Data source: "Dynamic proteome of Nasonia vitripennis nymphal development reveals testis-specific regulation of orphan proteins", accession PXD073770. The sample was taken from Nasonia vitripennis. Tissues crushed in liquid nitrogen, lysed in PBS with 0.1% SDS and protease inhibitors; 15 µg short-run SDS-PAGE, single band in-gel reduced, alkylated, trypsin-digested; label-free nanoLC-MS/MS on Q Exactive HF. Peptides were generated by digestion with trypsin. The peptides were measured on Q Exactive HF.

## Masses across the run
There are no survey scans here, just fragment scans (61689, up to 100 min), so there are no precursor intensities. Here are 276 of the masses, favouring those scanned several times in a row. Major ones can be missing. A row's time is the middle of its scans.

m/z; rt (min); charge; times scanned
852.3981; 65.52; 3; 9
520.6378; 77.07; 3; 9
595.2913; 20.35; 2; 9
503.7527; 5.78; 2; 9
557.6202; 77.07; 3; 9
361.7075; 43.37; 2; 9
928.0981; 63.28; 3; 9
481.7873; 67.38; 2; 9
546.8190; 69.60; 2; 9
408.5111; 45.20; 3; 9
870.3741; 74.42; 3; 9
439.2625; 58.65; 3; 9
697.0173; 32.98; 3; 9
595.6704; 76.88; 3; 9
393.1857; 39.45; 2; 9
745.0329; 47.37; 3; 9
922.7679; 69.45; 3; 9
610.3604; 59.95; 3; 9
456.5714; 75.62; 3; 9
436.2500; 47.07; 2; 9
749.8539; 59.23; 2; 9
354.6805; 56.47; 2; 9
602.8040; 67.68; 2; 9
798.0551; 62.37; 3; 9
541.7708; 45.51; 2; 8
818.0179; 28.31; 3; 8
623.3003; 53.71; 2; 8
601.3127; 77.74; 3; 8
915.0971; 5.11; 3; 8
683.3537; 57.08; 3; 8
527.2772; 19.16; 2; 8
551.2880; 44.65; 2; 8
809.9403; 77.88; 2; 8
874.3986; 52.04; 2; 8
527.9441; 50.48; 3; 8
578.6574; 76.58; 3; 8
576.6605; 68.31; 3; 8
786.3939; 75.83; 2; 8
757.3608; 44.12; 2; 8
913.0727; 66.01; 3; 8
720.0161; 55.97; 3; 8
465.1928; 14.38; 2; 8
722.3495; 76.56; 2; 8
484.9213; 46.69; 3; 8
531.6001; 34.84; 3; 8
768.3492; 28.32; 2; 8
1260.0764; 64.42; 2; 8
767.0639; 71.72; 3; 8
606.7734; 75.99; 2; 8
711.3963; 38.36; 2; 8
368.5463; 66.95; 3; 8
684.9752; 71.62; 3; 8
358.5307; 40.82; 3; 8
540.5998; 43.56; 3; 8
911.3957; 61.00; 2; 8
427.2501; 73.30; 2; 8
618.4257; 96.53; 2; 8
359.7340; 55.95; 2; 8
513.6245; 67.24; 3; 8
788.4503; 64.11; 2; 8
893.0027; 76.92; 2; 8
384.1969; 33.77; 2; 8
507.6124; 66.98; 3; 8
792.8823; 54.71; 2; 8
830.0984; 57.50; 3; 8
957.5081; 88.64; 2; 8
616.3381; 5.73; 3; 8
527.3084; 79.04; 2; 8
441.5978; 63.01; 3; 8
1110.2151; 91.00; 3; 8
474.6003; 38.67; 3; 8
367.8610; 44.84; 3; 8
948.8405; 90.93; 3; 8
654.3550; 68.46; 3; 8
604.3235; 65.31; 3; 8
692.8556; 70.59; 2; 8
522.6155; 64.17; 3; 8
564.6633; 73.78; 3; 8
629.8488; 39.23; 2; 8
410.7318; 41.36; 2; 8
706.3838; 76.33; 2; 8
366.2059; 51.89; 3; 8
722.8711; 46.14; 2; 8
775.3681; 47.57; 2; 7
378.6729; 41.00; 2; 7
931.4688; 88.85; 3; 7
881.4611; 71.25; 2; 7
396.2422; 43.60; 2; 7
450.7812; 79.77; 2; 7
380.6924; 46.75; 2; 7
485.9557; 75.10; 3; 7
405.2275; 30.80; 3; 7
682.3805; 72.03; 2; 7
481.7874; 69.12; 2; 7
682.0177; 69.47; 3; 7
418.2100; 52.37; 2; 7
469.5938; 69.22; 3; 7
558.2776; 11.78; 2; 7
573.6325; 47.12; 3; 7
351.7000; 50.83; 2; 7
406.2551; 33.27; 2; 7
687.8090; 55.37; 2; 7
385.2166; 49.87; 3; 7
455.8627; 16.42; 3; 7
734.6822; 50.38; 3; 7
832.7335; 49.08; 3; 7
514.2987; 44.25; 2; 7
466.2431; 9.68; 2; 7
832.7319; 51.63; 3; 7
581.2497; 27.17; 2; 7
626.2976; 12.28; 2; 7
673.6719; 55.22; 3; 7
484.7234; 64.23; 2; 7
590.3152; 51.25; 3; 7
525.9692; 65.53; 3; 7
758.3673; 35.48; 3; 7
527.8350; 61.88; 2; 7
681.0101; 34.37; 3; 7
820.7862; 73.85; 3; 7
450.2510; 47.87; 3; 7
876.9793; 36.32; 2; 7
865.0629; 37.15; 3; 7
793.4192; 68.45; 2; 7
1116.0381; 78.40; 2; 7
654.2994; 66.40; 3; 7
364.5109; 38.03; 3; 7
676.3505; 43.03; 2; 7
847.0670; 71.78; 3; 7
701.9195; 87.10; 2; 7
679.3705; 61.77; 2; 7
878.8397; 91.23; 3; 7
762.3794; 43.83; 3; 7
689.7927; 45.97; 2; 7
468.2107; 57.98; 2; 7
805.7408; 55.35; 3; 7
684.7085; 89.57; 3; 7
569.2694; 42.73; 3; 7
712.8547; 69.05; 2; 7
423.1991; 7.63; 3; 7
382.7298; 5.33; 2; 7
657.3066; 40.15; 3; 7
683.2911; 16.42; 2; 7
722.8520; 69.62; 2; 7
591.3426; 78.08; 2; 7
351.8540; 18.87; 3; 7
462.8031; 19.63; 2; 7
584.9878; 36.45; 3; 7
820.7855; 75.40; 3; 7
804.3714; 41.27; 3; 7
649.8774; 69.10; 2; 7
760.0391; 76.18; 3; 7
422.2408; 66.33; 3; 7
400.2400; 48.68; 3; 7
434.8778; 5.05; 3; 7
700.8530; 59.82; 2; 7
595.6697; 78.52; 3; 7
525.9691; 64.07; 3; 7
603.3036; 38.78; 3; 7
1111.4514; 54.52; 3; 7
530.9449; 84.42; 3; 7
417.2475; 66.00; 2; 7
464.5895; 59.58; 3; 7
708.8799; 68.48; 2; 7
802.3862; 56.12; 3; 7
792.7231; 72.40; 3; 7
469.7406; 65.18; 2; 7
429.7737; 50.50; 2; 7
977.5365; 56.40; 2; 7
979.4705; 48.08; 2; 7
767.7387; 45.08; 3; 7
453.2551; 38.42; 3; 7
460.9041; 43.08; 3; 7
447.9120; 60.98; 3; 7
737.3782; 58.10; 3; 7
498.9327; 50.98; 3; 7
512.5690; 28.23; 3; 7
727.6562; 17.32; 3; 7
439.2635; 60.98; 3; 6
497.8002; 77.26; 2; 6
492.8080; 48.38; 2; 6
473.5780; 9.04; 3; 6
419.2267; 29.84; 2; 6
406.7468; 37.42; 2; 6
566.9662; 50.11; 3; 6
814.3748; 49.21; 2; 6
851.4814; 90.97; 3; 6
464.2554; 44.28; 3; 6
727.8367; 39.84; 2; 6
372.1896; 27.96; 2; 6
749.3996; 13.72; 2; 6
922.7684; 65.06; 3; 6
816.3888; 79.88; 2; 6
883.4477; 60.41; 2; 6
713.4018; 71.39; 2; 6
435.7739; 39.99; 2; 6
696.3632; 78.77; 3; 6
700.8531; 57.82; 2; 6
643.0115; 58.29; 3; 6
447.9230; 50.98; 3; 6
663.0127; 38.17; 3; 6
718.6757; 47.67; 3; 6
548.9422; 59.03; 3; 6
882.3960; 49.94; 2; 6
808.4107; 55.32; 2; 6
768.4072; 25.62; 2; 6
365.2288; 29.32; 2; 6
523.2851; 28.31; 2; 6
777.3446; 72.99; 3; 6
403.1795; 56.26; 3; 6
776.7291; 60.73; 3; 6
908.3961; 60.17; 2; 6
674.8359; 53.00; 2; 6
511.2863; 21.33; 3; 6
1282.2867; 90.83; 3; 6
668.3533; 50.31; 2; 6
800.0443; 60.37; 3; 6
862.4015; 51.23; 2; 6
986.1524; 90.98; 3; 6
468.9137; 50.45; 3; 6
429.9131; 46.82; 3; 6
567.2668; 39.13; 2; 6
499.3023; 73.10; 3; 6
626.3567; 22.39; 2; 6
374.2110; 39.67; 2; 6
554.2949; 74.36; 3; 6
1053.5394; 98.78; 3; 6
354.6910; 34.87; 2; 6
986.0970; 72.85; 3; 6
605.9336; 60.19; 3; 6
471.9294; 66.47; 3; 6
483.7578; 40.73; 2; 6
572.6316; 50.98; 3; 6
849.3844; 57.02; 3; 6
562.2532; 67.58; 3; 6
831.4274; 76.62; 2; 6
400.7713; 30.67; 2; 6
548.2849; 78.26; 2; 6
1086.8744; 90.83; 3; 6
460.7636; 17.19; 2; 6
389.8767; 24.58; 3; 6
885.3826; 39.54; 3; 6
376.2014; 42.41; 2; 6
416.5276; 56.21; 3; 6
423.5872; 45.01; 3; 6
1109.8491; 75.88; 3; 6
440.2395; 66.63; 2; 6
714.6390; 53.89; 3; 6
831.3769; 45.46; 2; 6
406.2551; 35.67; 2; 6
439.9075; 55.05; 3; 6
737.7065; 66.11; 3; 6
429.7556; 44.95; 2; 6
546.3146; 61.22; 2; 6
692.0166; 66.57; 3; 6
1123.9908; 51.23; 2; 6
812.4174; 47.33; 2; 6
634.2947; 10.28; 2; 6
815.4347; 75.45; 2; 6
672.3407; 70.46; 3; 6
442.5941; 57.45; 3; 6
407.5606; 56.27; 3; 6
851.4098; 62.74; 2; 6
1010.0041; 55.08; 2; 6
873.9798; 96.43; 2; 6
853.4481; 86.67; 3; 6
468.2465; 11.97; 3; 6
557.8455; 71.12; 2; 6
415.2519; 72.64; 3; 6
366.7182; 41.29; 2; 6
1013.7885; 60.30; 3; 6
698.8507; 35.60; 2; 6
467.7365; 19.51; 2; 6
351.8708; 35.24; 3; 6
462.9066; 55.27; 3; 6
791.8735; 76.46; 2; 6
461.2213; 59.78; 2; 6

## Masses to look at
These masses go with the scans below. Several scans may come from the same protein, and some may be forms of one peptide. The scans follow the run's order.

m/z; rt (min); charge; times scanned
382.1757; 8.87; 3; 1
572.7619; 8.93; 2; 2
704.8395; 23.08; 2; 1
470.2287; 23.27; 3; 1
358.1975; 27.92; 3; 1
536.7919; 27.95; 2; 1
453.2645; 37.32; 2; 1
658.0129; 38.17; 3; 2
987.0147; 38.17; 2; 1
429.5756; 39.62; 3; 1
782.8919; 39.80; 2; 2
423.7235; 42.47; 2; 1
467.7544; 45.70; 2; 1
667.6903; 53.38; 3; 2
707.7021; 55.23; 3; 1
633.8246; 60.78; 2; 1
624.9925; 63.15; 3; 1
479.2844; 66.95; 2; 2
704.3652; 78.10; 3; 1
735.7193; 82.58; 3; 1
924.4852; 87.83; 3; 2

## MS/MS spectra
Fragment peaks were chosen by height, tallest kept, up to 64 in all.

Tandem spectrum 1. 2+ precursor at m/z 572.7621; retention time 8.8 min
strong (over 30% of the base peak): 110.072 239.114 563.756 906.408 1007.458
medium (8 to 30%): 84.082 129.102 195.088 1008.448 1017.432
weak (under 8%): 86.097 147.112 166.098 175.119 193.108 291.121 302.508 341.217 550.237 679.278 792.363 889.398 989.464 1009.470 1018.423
Shortlist:
* HTNLEQC[Carbamidomethyl]SR | 99%
Matched peaks: 110.072 = imm(H); 563.756 = prec-H2O++; 906.408 = y7; 239.114 = b2; 1007.458 = y8; 792.363 = y6; 175.119 = y1; 679.278 = y5; 550.237 = y4; 86.097 = imm(L/I)

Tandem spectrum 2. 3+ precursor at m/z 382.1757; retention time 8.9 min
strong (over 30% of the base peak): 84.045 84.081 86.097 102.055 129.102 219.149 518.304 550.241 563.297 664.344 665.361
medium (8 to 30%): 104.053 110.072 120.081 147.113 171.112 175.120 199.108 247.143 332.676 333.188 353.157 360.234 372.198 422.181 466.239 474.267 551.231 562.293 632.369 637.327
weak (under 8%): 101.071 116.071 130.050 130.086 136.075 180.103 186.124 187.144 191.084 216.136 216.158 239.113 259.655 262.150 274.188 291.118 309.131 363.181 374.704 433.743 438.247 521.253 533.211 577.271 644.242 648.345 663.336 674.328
Same neutral mass as scan 1, in a different charge state and at about the same time. The peaks in common include scan 1's b2, y1 and y4.
Shortlist:
* HTNLEQC[Carbamidomethyl]SR | 99%
Matched peaks: 86.097 = imm(L/I); 102.055 = imm(E); 84.045 = imm(E-H2O); 550.241 = y4; 175.120 = y1; 110.072 = imm(H); 466.239 = b4; 353.157 = b3; 422.181 = y3; 438.247 = a4; 577.271 = b5-H2O; 533.211 = y4-NH3; 262.150 = y2; 239.113 = b2; 101.071 = imm(Q)

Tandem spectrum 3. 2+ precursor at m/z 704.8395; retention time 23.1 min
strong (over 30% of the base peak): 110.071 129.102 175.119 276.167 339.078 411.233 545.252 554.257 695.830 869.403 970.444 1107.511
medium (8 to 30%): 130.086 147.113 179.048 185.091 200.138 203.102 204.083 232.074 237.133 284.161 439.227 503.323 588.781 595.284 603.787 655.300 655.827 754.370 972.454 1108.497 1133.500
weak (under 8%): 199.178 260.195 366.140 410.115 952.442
Shortlist:
* TTVHTDYSVETR | 99%
Matched peaks: 970.444 = y8; 554.257 = y9++; 110.071 = imm(H); 545.252 = y9-H2O++; 276.167 = y2; 869.403 = y7; 1107.511 = y9; 695.830 = prec-H2O++; 175.119 = y1; 411.233 = a4; 754.370 = y6; 439.227 = b4; 185.091 = b2-H2O; 237.133 = int VH; 595.284 = y10-NH3++; 203.102 = b2; 603.787 = y10++; 284.161 = b3-H2O; 1133.500 = b10; 655.300 = b6; 952.442 = y8-H2O

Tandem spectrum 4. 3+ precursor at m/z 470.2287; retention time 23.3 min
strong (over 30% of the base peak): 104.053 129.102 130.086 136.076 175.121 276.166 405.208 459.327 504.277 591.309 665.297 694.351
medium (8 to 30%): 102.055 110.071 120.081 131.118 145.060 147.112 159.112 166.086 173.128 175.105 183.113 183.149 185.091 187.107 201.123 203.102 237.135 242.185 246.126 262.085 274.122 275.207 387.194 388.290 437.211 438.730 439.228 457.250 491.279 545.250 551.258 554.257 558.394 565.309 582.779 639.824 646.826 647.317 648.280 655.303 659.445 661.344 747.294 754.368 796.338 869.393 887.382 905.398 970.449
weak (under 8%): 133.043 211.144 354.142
Same neutral mass as scan 3, in a different charge state and at about the same time. Recurring here: scan 3's b4, b6, y1, y2, y6, y7, y8 and y9++.
Shortlist:
* TTVHTDYSVETR | 99%
Matched peaks: 136.076 = imm(Y); 405.208 = y3; 276.166 = y2; 504.277 = y4; 591.309 = y5; 175.121 = y1; 110.071 = imm(H); 655.303 = b6; 102.055 = imm(E); 554.257 = y9++; 970.449 = y8; 237.135 = int VH; 545.250 = y9-H2O++; 887.382 = b8-H2O; 187.107 = int SV; 869.393 = y7; 754.368 = y6; 159.112 = int SV-CO; 173.128 = int TV-CO; 201.123 = int TV; 203.102 = b2; 439.228 = b4; 175.105 = a2; 387.194 = y3-H2O; 183.113 = int TV-H2O; 185.091 = b2-H2O; 905.398 = b8; 354.142 = int HTD
Probable second peptide in the scan: LC[Carbamidomethyl]ETNETVAIKK, charge 3, m/z 469.25; its peaks: 147.112 = y1; 274.122 = b2; 275.207 = y2; 388.290 = y3; 459.327 = y4; 558.394 = y5; 659.445 = y6; 747.294 = b6

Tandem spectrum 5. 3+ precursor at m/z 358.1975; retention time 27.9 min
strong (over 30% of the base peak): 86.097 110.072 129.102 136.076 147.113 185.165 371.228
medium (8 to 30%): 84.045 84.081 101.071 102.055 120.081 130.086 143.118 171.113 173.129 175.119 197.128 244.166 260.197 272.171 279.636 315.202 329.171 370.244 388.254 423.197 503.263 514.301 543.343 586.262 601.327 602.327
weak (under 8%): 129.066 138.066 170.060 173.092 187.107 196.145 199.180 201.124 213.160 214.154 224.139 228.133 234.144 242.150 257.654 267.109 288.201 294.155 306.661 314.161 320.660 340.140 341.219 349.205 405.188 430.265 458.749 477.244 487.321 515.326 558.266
Shortlist:
* GVHEYVQLK | 99%
Matched peaks: 86.097 = imm(L/I); 110.072 = imm(H); 129.102 = a2; 147.113 = y1; 136.076 = imm(Y); 371.228 = y3-NH3; 84.081 = imm(K-NH3); 130.086 = y1-NH3; 370.244 = y3-H2O; 423.197 = b4; 586.262 = b5; 260.197 = y2; 244.166 = y4++; 84.045 = imm(E-H2O); 388.254 = y3; 101.071 = imm(Q); 102.055 = imm(E); 487.321 = y4; 228.133 = int VQ; 214.154 = int QL-CO; 558.266 = a5; 294.155 = b3; 341.219 = int VQL; 458.749 = y7++; 267.109 = int HE; 405.188 = b4-H2O; 242.150 = int QL

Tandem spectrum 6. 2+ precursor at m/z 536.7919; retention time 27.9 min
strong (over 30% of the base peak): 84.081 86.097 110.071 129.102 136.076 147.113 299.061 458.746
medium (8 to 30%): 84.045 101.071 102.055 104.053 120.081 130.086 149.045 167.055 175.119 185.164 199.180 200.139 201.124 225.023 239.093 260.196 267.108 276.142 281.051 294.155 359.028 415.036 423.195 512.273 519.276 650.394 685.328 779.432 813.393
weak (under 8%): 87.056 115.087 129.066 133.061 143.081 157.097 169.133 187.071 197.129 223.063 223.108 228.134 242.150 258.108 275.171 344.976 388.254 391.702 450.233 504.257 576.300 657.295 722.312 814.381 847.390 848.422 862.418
Same neutral mass as scan 5, at another charge and at about the same time. The peaks in common include that scan's b3, b4, y1, y2, y3 and y7++.
Shortlist:
* GVHEYVQLK | 99%
Matched peaks: 129.102 = a2; 110.071 = imm(H); 86.097 = imm(L/I); 458.746 = y7++; 147.113 = y1; 84.081 = imm(K-NH3); 136.076 = imm(Y); 84.045 = imm(E-H2O); 130.086 = y1-NH3; 101.071 = imm(Q); 779.432 = y6; 294.155 = b3; 102.055 = imm(E); 276.142 = b3-H2O; 260.196 = y2; 650.394 = y5; 267.108 = int HE; 423.195 = b4; 200.139 = int VQ-CO; 685.328 = b6; 813.393 = b7; 228.134 = int VQ; 157.097 = b2; 388.254 = y3; 450.233 = y7-NH3++; 242.150 = int QL

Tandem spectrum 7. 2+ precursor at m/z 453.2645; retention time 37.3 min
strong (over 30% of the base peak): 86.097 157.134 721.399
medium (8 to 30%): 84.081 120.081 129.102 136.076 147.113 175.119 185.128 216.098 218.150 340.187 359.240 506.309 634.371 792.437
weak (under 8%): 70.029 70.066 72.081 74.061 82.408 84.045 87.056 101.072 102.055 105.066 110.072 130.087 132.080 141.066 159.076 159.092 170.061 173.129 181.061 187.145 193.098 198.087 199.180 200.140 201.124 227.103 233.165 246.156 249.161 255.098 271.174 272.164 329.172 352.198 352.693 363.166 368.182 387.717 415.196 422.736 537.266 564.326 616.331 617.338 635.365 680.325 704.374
Shortlist:
* LASQFIAR | 99%
Matched peaks: 86.097 = imm(L/I); 157.134 = a2; 721.399 = y6; 185.128 = b2; 506.309 = y4; 175.119 = y1; 120.081 = imm(F); 216.098 = int SQ; 359.240 = y3; 792.437 = y7; 634.371 = y5; 246.156 = y2; 84.045 = imm(Q-NH3); 101.072 = imm(Q); 363.166 = int SQF; 617.338 = y5-NH3; 159.076 = int AS; 352.693 = y6-NH3++; 387.717 = y7-H2O++; 198.087 = int SQ-H2O; 352.198 = y6-H2O++; 704.374 = y6-NH3; 141.066 = int AS-H2O

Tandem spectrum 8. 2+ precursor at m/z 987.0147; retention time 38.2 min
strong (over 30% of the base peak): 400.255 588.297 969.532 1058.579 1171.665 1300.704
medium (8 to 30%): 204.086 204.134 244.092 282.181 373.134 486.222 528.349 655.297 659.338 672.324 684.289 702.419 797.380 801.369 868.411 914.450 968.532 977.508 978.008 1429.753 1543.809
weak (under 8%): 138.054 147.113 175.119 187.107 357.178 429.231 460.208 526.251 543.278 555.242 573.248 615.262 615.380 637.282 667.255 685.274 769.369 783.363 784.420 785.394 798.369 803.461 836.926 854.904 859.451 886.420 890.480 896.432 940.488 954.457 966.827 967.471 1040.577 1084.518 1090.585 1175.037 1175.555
Shortlist:
* VSIENEELAPSTSSKPVGK isolated at M+1 | 99%
Matched peaks: 1058.579 = y11; 400.255 = y4; 1171.665 = y12; 588.297 = int PSTSSK; 969.532 = y10-H2O; 1300.704 = y13; 978.008 = prec-NH3++; 204.134 = y2; 1429.753 = y14; 1543.809 = y15; 282.181 = b3-H2O; 801.369 = b7; 914.450 = b8; 977.508 = prec-H2O++; 373.134 = int ENE; 672.324 = b6; 244.092 = int EN; 702.419 = y7; 655.297 = b6-NH3; 486.222 = int IENE; 528.349 = y5; 526.251 = b5-NH3; 783.363 = b7-H2O; 896.432 = b8-H2O; 803.461 = y8; 890.480 = y9; 187.107 = b2; 147.113 = y1; 615.380 = y6; 967.471 = b9-H2O; 836.926 = y16++; 1040.577 = y11-H2O; 357.178 = int IEN; 429.231 = b4; 543.278 = b5

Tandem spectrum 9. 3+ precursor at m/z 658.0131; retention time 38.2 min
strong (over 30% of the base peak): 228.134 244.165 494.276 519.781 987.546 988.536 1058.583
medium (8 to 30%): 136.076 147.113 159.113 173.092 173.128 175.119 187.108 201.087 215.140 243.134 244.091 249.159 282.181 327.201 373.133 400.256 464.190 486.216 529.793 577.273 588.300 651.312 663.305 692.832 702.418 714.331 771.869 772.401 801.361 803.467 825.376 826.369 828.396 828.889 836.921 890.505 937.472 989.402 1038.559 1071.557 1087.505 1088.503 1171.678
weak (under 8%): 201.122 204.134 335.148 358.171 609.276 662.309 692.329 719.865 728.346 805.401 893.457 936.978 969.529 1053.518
Shortlist:
* VSIENEELAPSTSSKPVGK | 99%
Matched peaks: 987.546 = y10; 494.276 = y10++; 1058.583 = y11; 400.256 = y4; 282.181 = b3-H2O; 588.300 = int PSTSSK; 772.401 = y15++; 373.133 = int ENE; 529.793 = y11++; 187.108 = b2; 159.113 = a2; 890.505 = y9; 147.113 = y1; 1171.678 = y12; 803.467 = y8; 836.921 = y16++; 702.418 = y7; 486.216 = int IENE; 937.472 = y18++ isotope; 801.361 = b7; 893.457 = y17++; 204.134 = y2; 936.978 = y18++; 969.529 = y10-H2O

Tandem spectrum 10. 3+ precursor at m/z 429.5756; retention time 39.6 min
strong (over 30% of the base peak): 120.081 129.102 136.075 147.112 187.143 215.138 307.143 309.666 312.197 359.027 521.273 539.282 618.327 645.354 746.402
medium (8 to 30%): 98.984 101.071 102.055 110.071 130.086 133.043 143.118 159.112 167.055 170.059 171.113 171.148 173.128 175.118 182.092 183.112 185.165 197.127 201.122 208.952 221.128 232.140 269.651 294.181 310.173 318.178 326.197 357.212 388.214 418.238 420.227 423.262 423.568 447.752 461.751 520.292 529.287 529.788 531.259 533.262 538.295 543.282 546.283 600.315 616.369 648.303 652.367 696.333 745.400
Shortlist:
* QAIKDLPTLC[Carbamidomethyl]K | 99%
Matched peaks: 129.102 = y1-H2O; 309.666 = y5++; 618.327 = y5; 539.282 = b5-NH3; 521.273 = y4; 147.112 = y1; 307.143 = y2; 652.367 = b6-NH3; 420.227 = y3; 130.086 = y1-NH3; 538.295 = b5-H2O; 600.315 = y5-H2O; 133.043 = imm(C(cam)); 101.071 = a1; 326.197 = b6-H2O++; 269.651 = b5-H2O++; 182.092 = b2-H2O; 357.212 = int IKD; 423.568 = prec-H2O+++

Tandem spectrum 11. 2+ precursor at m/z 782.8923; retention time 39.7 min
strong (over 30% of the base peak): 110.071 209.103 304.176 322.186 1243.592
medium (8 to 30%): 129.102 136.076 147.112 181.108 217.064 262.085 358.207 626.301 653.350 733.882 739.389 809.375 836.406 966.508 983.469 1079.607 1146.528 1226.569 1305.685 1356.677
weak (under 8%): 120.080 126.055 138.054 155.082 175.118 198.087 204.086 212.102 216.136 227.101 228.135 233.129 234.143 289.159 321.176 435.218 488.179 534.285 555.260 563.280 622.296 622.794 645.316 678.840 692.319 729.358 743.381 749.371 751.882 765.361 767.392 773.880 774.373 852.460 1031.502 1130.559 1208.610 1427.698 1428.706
Shortlist:
* HALPYFSSQVNSSK | 99%
Matched peaks: 209.103 = b2; 1243.592 = y11; 304.176 = b3-H2O; 322.186 = b3; 110.071 = imm(H); 129.102 = y1-H2O; 1356.677 = y12; 181.108 = a2; 136.076 = imm(Y); 983.469 = y9; 1146.528 = y10; 836.406 = y8; 1226.569 = y11-NH3; 147.112 = y1; 774.373 = prec-NH3++; 773.880 = prec-H2O++; 435.218 = y4; 120.080 = imm(F); 234.143 = y2; 534.285 = y5; 749.371 = y7; 1428.706 = y13 isotope; 729.358 = b6; 321.176 = y3; 645.316 = y6-NH3; 622.794 = b11++; 1130.559 = b10; 622.296 = y11++; 1031.502 = b9; 1427.698 = y13; 228.135 = int QV; 216.136 = y2-H2O; 678.840 = y12++
Probable second peptide in the scan: M[Oxidation]NPEINIIAHENR, charge 2, m/z 783.88; its peaks: 175.118 = y1; 262.085 = b2; 289.159 = y2; 488.179 = b4; 555.260 = y4; 626.301 = y5; 852.460 = y7; 966.508 = y8; 1305.685 = y11

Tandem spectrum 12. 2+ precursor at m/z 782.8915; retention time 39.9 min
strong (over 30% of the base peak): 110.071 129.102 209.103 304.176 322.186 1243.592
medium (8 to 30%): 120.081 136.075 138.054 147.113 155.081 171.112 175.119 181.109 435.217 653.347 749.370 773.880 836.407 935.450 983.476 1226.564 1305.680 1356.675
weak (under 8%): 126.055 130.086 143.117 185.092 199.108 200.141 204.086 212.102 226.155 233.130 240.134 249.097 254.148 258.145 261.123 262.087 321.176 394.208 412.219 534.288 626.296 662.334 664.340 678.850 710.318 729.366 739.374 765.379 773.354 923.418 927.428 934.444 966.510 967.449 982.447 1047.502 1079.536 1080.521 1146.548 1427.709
The same precursor as scan 11 and at about the same time. Shared peaks include scan 11's y7, y8, y9, y10, y11, y12, y12++ and y13.
Shortlist:
* HALPYFSSQVNSSK | 99%
Matched peaks: 209.103 = b2; 304.176 = b3-H2O; 1243.592 = y11; 322.186 = b3; 110.071 = imm(H); 129.102 = y1-H2O; 1356.675 = y12; 181.109 = a2; 147.113 = y1; 983.476 = y9; 773.880 = prec-H2O++; 836.407 = y8; 1226.564 = y11-NH3; 435.217 = y4; 749.370 = y7; 136.075 = imm(Y); 120.081 = imm(F); 534.288 = y5; 130.086 = y1-NH3; 261.123 = int PY; 1427.709 = y13; 321.176 = y3; 1146.548 = y10; 678.850 = y12++; 729.366 = b6; 662.334 = y6

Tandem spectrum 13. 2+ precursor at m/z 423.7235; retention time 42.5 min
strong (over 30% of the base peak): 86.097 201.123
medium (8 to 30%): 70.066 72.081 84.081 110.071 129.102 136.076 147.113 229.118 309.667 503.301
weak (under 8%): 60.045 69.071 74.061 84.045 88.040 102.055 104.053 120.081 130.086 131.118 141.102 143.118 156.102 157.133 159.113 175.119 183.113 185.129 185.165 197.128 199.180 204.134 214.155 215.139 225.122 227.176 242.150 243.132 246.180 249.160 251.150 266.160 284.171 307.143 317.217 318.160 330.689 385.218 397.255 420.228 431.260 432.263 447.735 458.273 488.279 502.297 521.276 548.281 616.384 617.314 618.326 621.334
Against scan 10, the neutral mass is about 440.27 Da lighter. The peaks in common include that scan's y1, y2, y3, y4, y5 and y5++.
Shortlist:
* DLPTLC[Carbamidomethyl]K | 95%
Matched peaks: 86.097 = imm(L/I); 201.123 = a2; 129.102 = y1-H2O; 147.113 = y1; 229.118 = b2; 309.667 = y5++; 70.066 = imm(P); 84.081 = imm(K-NH3); 618.326 = y5; 197.128 = int TL-H2O; 130.086 = y1-NH3; 215.139 = int TL; 307.143 = y2; 521.276 = y4; 88.040 = a1; 74.061 = imm(T); 420.228 = y3

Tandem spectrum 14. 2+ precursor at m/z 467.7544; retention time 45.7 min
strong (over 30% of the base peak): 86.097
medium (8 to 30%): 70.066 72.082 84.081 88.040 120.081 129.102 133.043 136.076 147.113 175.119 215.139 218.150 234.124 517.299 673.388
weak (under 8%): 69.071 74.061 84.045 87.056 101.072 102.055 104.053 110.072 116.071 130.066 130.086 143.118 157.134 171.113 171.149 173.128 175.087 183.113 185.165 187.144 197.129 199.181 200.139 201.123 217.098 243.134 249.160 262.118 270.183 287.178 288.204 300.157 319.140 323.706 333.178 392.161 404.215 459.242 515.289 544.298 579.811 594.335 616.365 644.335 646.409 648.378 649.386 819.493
Shortlist:
* NFGVLADAK | 99%
Matched peaks: 86.097 = imm(L/I); 120.081 = imm(F); 72.082 = imm(V); 129.102 = y1-H2O; 234.124 = a2; 84.081 = imm(K-NH3); 218.150 = y2; 673.388 = y7; 147.113 = y1; 88.040 = imm(D); 517.299 = y5; 262.118 = b2; 130.086 = y1-NH3; 87.056 = a1; 201.123 = y2-NH3; 200.139 = y2-H2O; 404.215 = y4; 333.178 = y3; 319.140 = b3; 616.365 = y6; 270.183 = int GVL; 300.157 = int LAD; 459.242 = prec-NH3++

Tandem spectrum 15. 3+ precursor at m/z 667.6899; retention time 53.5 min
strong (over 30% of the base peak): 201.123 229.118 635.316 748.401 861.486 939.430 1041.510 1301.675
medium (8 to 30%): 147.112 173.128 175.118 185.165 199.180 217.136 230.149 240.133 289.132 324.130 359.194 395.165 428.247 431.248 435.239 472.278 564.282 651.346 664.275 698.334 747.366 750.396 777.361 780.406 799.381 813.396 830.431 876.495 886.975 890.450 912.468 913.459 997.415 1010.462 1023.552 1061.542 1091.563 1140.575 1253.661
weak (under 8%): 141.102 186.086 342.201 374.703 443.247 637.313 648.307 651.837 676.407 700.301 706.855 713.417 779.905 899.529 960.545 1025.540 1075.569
Shortlist:
* DIITKEPEDVLIAEC[Carbamidomethyl]KK | 99%
Matched peaks: 201.123 = a2; 635.316 = y5; 748.401 = y6; 229.118 = b2; 861.486 = y7; 1041.510 = b9; 1301.675 = y11; 1140.575 = b10; 830.431 = y14++; 564.282 = y4; 886.975 = y15++; 435.239 = y3; 230.149 = int TK; 472.278 = int ITKE; 651.346 = y11++; 1253.661 = b11; 289.132 = int C[Carbamidomethyl]K; 431.248 = y7++; 359.194 = int TKE; 147.112 = y1; 780.406 = b7-NH3; 779.905 = y13++; 374.703 = y6++; 342.201 = b3; 443.247 = b4; 706.855 = y12-H2O++; 960.545 = y8; 1075.569 = y9

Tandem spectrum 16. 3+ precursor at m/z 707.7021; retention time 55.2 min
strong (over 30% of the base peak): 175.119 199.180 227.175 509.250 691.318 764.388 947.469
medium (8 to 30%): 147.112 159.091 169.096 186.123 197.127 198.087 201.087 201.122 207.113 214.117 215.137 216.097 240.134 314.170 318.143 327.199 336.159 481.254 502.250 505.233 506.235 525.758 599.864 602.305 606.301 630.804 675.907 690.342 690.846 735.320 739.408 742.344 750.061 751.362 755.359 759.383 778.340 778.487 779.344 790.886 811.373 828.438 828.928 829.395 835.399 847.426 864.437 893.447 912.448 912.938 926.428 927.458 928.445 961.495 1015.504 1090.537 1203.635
Shortlist:
* LLAELAEYC[Carbamidomethyl]GKIEKPEEK isolated at M+1 | 90%
Matched peaks: 199.180 = a2; 947.469 = y16++; 227.175 = b2; 847.426 = y14++; 790.886 = y13++; 502.250 = y4; 147.112 = y1; 314.170 = int LAE; 759.383 = y6; 690.846 = y11++; 755.359 = y12++

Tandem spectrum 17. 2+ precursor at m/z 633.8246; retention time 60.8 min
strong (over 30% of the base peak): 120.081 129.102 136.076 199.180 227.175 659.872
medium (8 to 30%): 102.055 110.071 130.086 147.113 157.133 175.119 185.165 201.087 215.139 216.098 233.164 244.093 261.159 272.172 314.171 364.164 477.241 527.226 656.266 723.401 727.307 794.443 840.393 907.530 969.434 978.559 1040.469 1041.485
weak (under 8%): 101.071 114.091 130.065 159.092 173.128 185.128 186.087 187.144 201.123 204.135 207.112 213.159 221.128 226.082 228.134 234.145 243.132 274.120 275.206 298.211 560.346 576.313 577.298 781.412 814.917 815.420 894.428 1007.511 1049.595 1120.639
Shortlist:
* LLAELAEYC[Carbamidomethyl]GK | 99%
Matched peaks: 199.180 = a2; 129.102 = y1-H2O; 227.175 = b2; 136.076 = imm(Y); 1040.469 = y9; 727.307 = y6; 147.113 = y1; 840.393 = y7; 527.226 = y4; 364.164 = y3; 130.086 = y1-NH3; 969.434 = y8; 102.055 = imm(E); 656.266 = y5; 314.171 = int LAE; 298.211 = b3; 204.135 = y2

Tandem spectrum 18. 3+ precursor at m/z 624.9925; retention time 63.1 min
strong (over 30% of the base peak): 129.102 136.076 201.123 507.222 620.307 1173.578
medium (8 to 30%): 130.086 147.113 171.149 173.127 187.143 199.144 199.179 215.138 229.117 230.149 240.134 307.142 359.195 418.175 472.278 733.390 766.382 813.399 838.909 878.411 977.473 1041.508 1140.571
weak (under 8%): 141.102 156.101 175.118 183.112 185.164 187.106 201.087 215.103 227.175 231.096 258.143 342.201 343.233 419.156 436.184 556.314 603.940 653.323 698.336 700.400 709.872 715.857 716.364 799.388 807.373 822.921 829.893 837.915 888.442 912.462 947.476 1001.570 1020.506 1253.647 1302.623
Relative to scan 15, this peptide measures about 128.09 Da lighter. The peaks in common include scan 15's b2, b3, b9, b10, b11 and y1. Moved by the same mass: that scan's y3 to 307.142 (y2 here), y4 to 436.184 (y3 here), y5 to 507.222 (y4 here), y6 to 620.307 (y5 here), y7 to 733.390 (y6 here).
Shortlist:
* DIITKEPEDVLIAEC[Carbamidomethyl]K | 99%
Matched peaks: 201.123 = a2; 129.102 = y1-H2O; 507.222 = y4; 620.307 = y5; 1173.578 = y10; 229.117 = b2; 733.390 = y6; 307.142 = y2; 1041.508 = b9; 472.278 = int ITKE; 230.149 = int TK; 199.179 = int II-CO; 187.143 = int IT-CO; 418.175 = y3-H2O; 147.113 = y1; 766.382 = y13++; 240.134 = int KE-H2O; 1140.571 = b10; 130.086 = y1-NH3; 215.138 = int IT; 1302.623 = y11; 436.184 = y3; 947.476 = y8; 822.921 = y14++; 258.143 = int KE; 716.364 = y6-NH3; 419.156 = y3-NH3; 342.201 = b3; 227.175 = int II; 715.857 = y12++; 1253.647 = b11; 187.106 = int DV-CO; 343.233 = int ITK; 215.103 = int DV; 201.087 = int AE

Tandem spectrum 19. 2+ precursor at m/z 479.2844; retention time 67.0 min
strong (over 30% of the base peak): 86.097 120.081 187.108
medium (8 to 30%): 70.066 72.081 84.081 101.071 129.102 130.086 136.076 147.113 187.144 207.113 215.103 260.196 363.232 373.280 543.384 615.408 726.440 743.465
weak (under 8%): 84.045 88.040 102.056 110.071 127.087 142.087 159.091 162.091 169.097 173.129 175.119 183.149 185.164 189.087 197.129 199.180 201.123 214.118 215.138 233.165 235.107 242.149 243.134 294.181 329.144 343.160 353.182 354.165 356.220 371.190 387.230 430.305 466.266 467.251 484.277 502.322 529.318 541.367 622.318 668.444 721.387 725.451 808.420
Shortlist:
* DVQLELLK | 98%
Matched peaks: 187.108 = a2; 86.097 = imm(L/I); 147.113 = y1; 743.465 = y6; 72.081 = imm(V); 129.102 = y1-H2O; 215.103 = b2; 615.408 = y5; 101.071 = imm(Q); 260.196 = y2; 726.440 = y6-NH3; 363.232 = y6-H2O++; 373.280 = y3; 84.081 = imm(K-NH3); 130.086 = y1-NH3; 502.322 = y4; 88.040 = a1; 371.190 = int QLE; 84.045 = imm(E-H2O); 215.138 = int LE-CO; 725.451 = y6-H2O; 356.220 = int LEL; 243.134 = int LE; 102.056 = imm(E); 343.160 = b3; 484.277 = int QLEL; 242.149 = int QL; 353.182 = int QLE-H2O

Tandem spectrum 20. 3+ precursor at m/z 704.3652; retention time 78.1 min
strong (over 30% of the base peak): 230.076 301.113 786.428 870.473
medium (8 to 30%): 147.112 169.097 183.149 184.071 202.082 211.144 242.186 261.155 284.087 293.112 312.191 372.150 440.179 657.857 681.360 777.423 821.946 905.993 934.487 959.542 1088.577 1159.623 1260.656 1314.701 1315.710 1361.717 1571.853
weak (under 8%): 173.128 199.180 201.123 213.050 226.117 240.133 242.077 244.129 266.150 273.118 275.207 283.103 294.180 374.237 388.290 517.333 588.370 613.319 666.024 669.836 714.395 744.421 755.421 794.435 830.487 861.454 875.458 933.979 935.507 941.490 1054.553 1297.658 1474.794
Shortlist:
* NDAAPAPLTTAEEELAELKK | 99%
Matched peaks: 301.113 = b3; 786.428 = y14++; 230.076 = b2; 870.473 = y16++; 1361.717 = y12; 1571.853 = y14; 1260.656 = y11; 372.150 = b4; 183.149 = int PL-CO; 284.087 = b3-NH3; 1159.623 = y10; 169.097 = int AP; 821.946 = y15++; 1088.577 = y9; 905.993 = y17++; 147.112 = y1; 211.144 = int PL; 777.423 = y14-H2O++; 202.082 = a2; 681.360 = y12++; 959.542 = y8; 312.191 = int PLT; 273.118 = a3; 294.180 = int PLT-H2O; 588.370 = y5; 388.290 = y3; 213.050 = b2-NH3; 275.207 = y2; 240.133 = int AAP; 1474.794 = y13; 266.150 = int PAP; 613.319 = int PLTTAE; 517.333 = y4; 283.103 = b3-H2O
Probable second peptide in the scan: IKYEFLPVDKMQELLNK, charge 3, m/z 703.39; its peaks: 242.186 = b2; 261.155 = y2; 374.237 = y3; 744.421 = y6; 875.458 = y7; 1314.701 = y11

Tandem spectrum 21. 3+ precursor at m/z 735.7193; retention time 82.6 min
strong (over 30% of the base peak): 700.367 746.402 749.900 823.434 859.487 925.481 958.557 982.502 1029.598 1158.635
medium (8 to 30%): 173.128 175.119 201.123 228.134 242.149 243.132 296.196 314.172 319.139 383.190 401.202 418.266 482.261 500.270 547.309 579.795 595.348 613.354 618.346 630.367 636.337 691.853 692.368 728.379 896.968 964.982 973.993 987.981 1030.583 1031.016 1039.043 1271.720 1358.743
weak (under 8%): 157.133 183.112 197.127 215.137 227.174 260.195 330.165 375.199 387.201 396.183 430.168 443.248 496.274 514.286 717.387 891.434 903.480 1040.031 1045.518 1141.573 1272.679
Shortlist:
* GAINGFFVQILNGEDGIRER | 99%
Matched peaks: 982.502 = y17++; 823.434 = y14++; 925.481 = y16++; 749.900 = y13++; 700.367 = y12++; 630.367 = y5; 896.968 = y15++; 973.993 = y17-NH3++; 228.134 = int IN; 242.149 = b3; 175.119 = y1; 636.337 = y11++; 319.139 = int NGF; 579.795 = y10++; 691.853 = y12-NH3++; 1039.043 = y18++; 396.183 = b5-NH3; 227.174 = int IL; 375.199 = int FVQ

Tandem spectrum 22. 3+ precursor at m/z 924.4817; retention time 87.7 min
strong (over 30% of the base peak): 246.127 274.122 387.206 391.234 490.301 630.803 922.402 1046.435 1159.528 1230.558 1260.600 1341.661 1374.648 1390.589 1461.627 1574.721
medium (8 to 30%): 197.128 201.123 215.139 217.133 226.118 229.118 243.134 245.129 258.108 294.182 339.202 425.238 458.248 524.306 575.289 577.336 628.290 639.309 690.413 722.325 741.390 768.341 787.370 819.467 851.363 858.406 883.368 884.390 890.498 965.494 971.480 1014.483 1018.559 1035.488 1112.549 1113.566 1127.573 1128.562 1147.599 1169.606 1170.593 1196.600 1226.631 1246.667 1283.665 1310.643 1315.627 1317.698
Shortlist:
* LGSTVNGQQELVDIAVEQAELSVPFK | 90%
Matched peaks: 391.234 = y3; 1341.661 = b13; 490.301 = y4; 1147.599 = y10; 1014.483 = b10; 1246.667 = y11; 890.498 = y8; 819.467 = y7; 1127.573 = b11; 1018.559 = y9; 577.336 = y5; 1317.698 = y12; 1226.631 = b12; 294.182 = y2; 690.413 = y6

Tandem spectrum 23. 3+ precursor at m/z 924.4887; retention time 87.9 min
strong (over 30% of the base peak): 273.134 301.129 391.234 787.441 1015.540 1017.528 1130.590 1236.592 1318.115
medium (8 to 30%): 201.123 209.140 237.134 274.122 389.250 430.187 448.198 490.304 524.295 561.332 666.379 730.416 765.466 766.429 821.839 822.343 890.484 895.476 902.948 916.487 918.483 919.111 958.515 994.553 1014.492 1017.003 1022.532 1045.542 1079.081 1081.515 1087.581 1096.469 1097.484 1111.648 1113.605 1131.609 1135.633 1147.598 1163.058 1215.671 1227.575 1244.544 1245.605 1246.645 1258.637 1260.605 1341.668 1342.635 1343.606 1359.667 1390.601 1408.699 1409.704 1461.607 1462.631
The same precursor as scan 22 and at about the same time. The peaks in common include that scan's b10, b13, y3, y4, y8, y10 and y11.
Shortlist:
* LGSTVNGQQELVDIAVEQAELSVPFK | 90%
Matched peaks: 391.234 = y3; 1130.590 = y10-NH3; 1341.668 = b13; 1246.645 = y11; 490.304 = y4; 1147.598 = y10; 918.483 = prec-H2O+++; 1014.492 = b10; 890.484 = y8

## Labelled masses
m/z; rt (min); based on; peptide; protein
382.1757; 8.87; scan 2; HTNLEQC[Carbamidomethyl]SR; Apoptosis inhibitor 5 (A0A7M7Q944)
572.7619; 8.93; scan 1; HTNLEQC[Carbamidomethyl]SR; Apoptosis inhibitor 5 (A0A7M7Q944)
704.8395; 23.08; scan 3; TTVHTDYSVETR; Twinfilin (A0A7M7GCZ9)
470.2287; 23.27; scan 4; TTVHTDYSVETR; Twinfilin (A0A7M7GCZ9)
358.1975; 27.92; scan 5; GVHEYVQLK; Twinfilin (A0A7M7GCZ9)
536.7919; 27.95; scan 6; GVHEYVQLK; Twinfilin (A0A7M7GCZ9)
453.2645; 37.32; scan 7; LASQFIAR; Apoptosis inhibitor 5 (A0A7M7Q944)
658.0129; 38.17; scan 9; VSIENEELAPSTSSKPVGK; Twinfilin (A0A7M7GCZ9)
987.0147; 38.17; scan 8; VSIENEELAPSTSSKPVGK isolated at M+1; Twinfilin (A0A7M7GCZ9)
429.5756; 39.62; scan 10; QAIKDLPTLC[Carbamidomethyl]K; Apoptosis inhibitor 5 (A0A7M7Q944)
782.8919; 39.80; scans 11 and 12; HALPYFSSQVNSSK; Apoptosis inhibitor 5 (A0A7M7Q944)
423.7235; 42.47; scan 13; DLPTLC[Carbamidomethyl]K; Apoptosis inhibitor 5 (A0A7M7Q944)
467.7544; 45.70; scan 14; NFGVLADAK; Apoptosis inhibitor 5 (A0A7M7Q944)
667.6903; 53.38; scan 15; DIITKEPEDVLIAEC[Carbamidomethyl]KK; Apoptosis inhibitor 5 (A0A7M7Q944)
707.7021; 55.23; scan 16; LLAELAEYC[Carbamidomethyl]GKIEKPEEK isolated at M+1; Apoptosis inhibitor 5 (A0A7M7Q944)
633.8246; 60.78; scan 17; LLAELAEYC[Carbamidomethyl]GK; Apoptosis inhibitor 5 (A0A7M7Q944)
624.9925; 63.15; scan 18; DIITKEPEDVLIAEC[Carbamidomethyl]K; Apoptosis inhibitor 5 (A0A7M7Q944)
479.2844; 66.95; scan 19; DVQLELLK; Apoptosis inhibitor 5 (A0A7M7Q944)
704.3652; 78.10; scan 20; NDAAPAPLTTAEEELAELKK; Twinfilin (A0A7M7GCZ9)
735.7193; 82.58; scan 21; GAINGFFVQILNGEDGIRER; Apoptosis inhibitor 5 (A0A7M7Q944)
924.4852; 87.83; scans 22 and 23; LGSTVNGQQELVDIAVEQAELSVPFK; Apoptosis inhibitor 5 (A0A7M7Q944)

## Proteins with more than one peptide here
- Scans 1, 2, 7, 10, 11, 12, 13, 14, 15, 16, 17, 18, 19, 21, 22 and 23: 13 peptides of Apoptosis inhibitor 5 (A0A7M7Q944). These scans cover residues 12-20, 46-53, 83-93, 135-154, 169-185, 207-241, 248-261 and 284-309 of its 539 residues.
- Scans 3, 4, 5, 6, 8, 9 and 20: 4 peptides of Twinfilin (100123226, A0A7M7GCZ9). These scans cover residues 30-48, 141-172 and 197-205 of its 348 residues.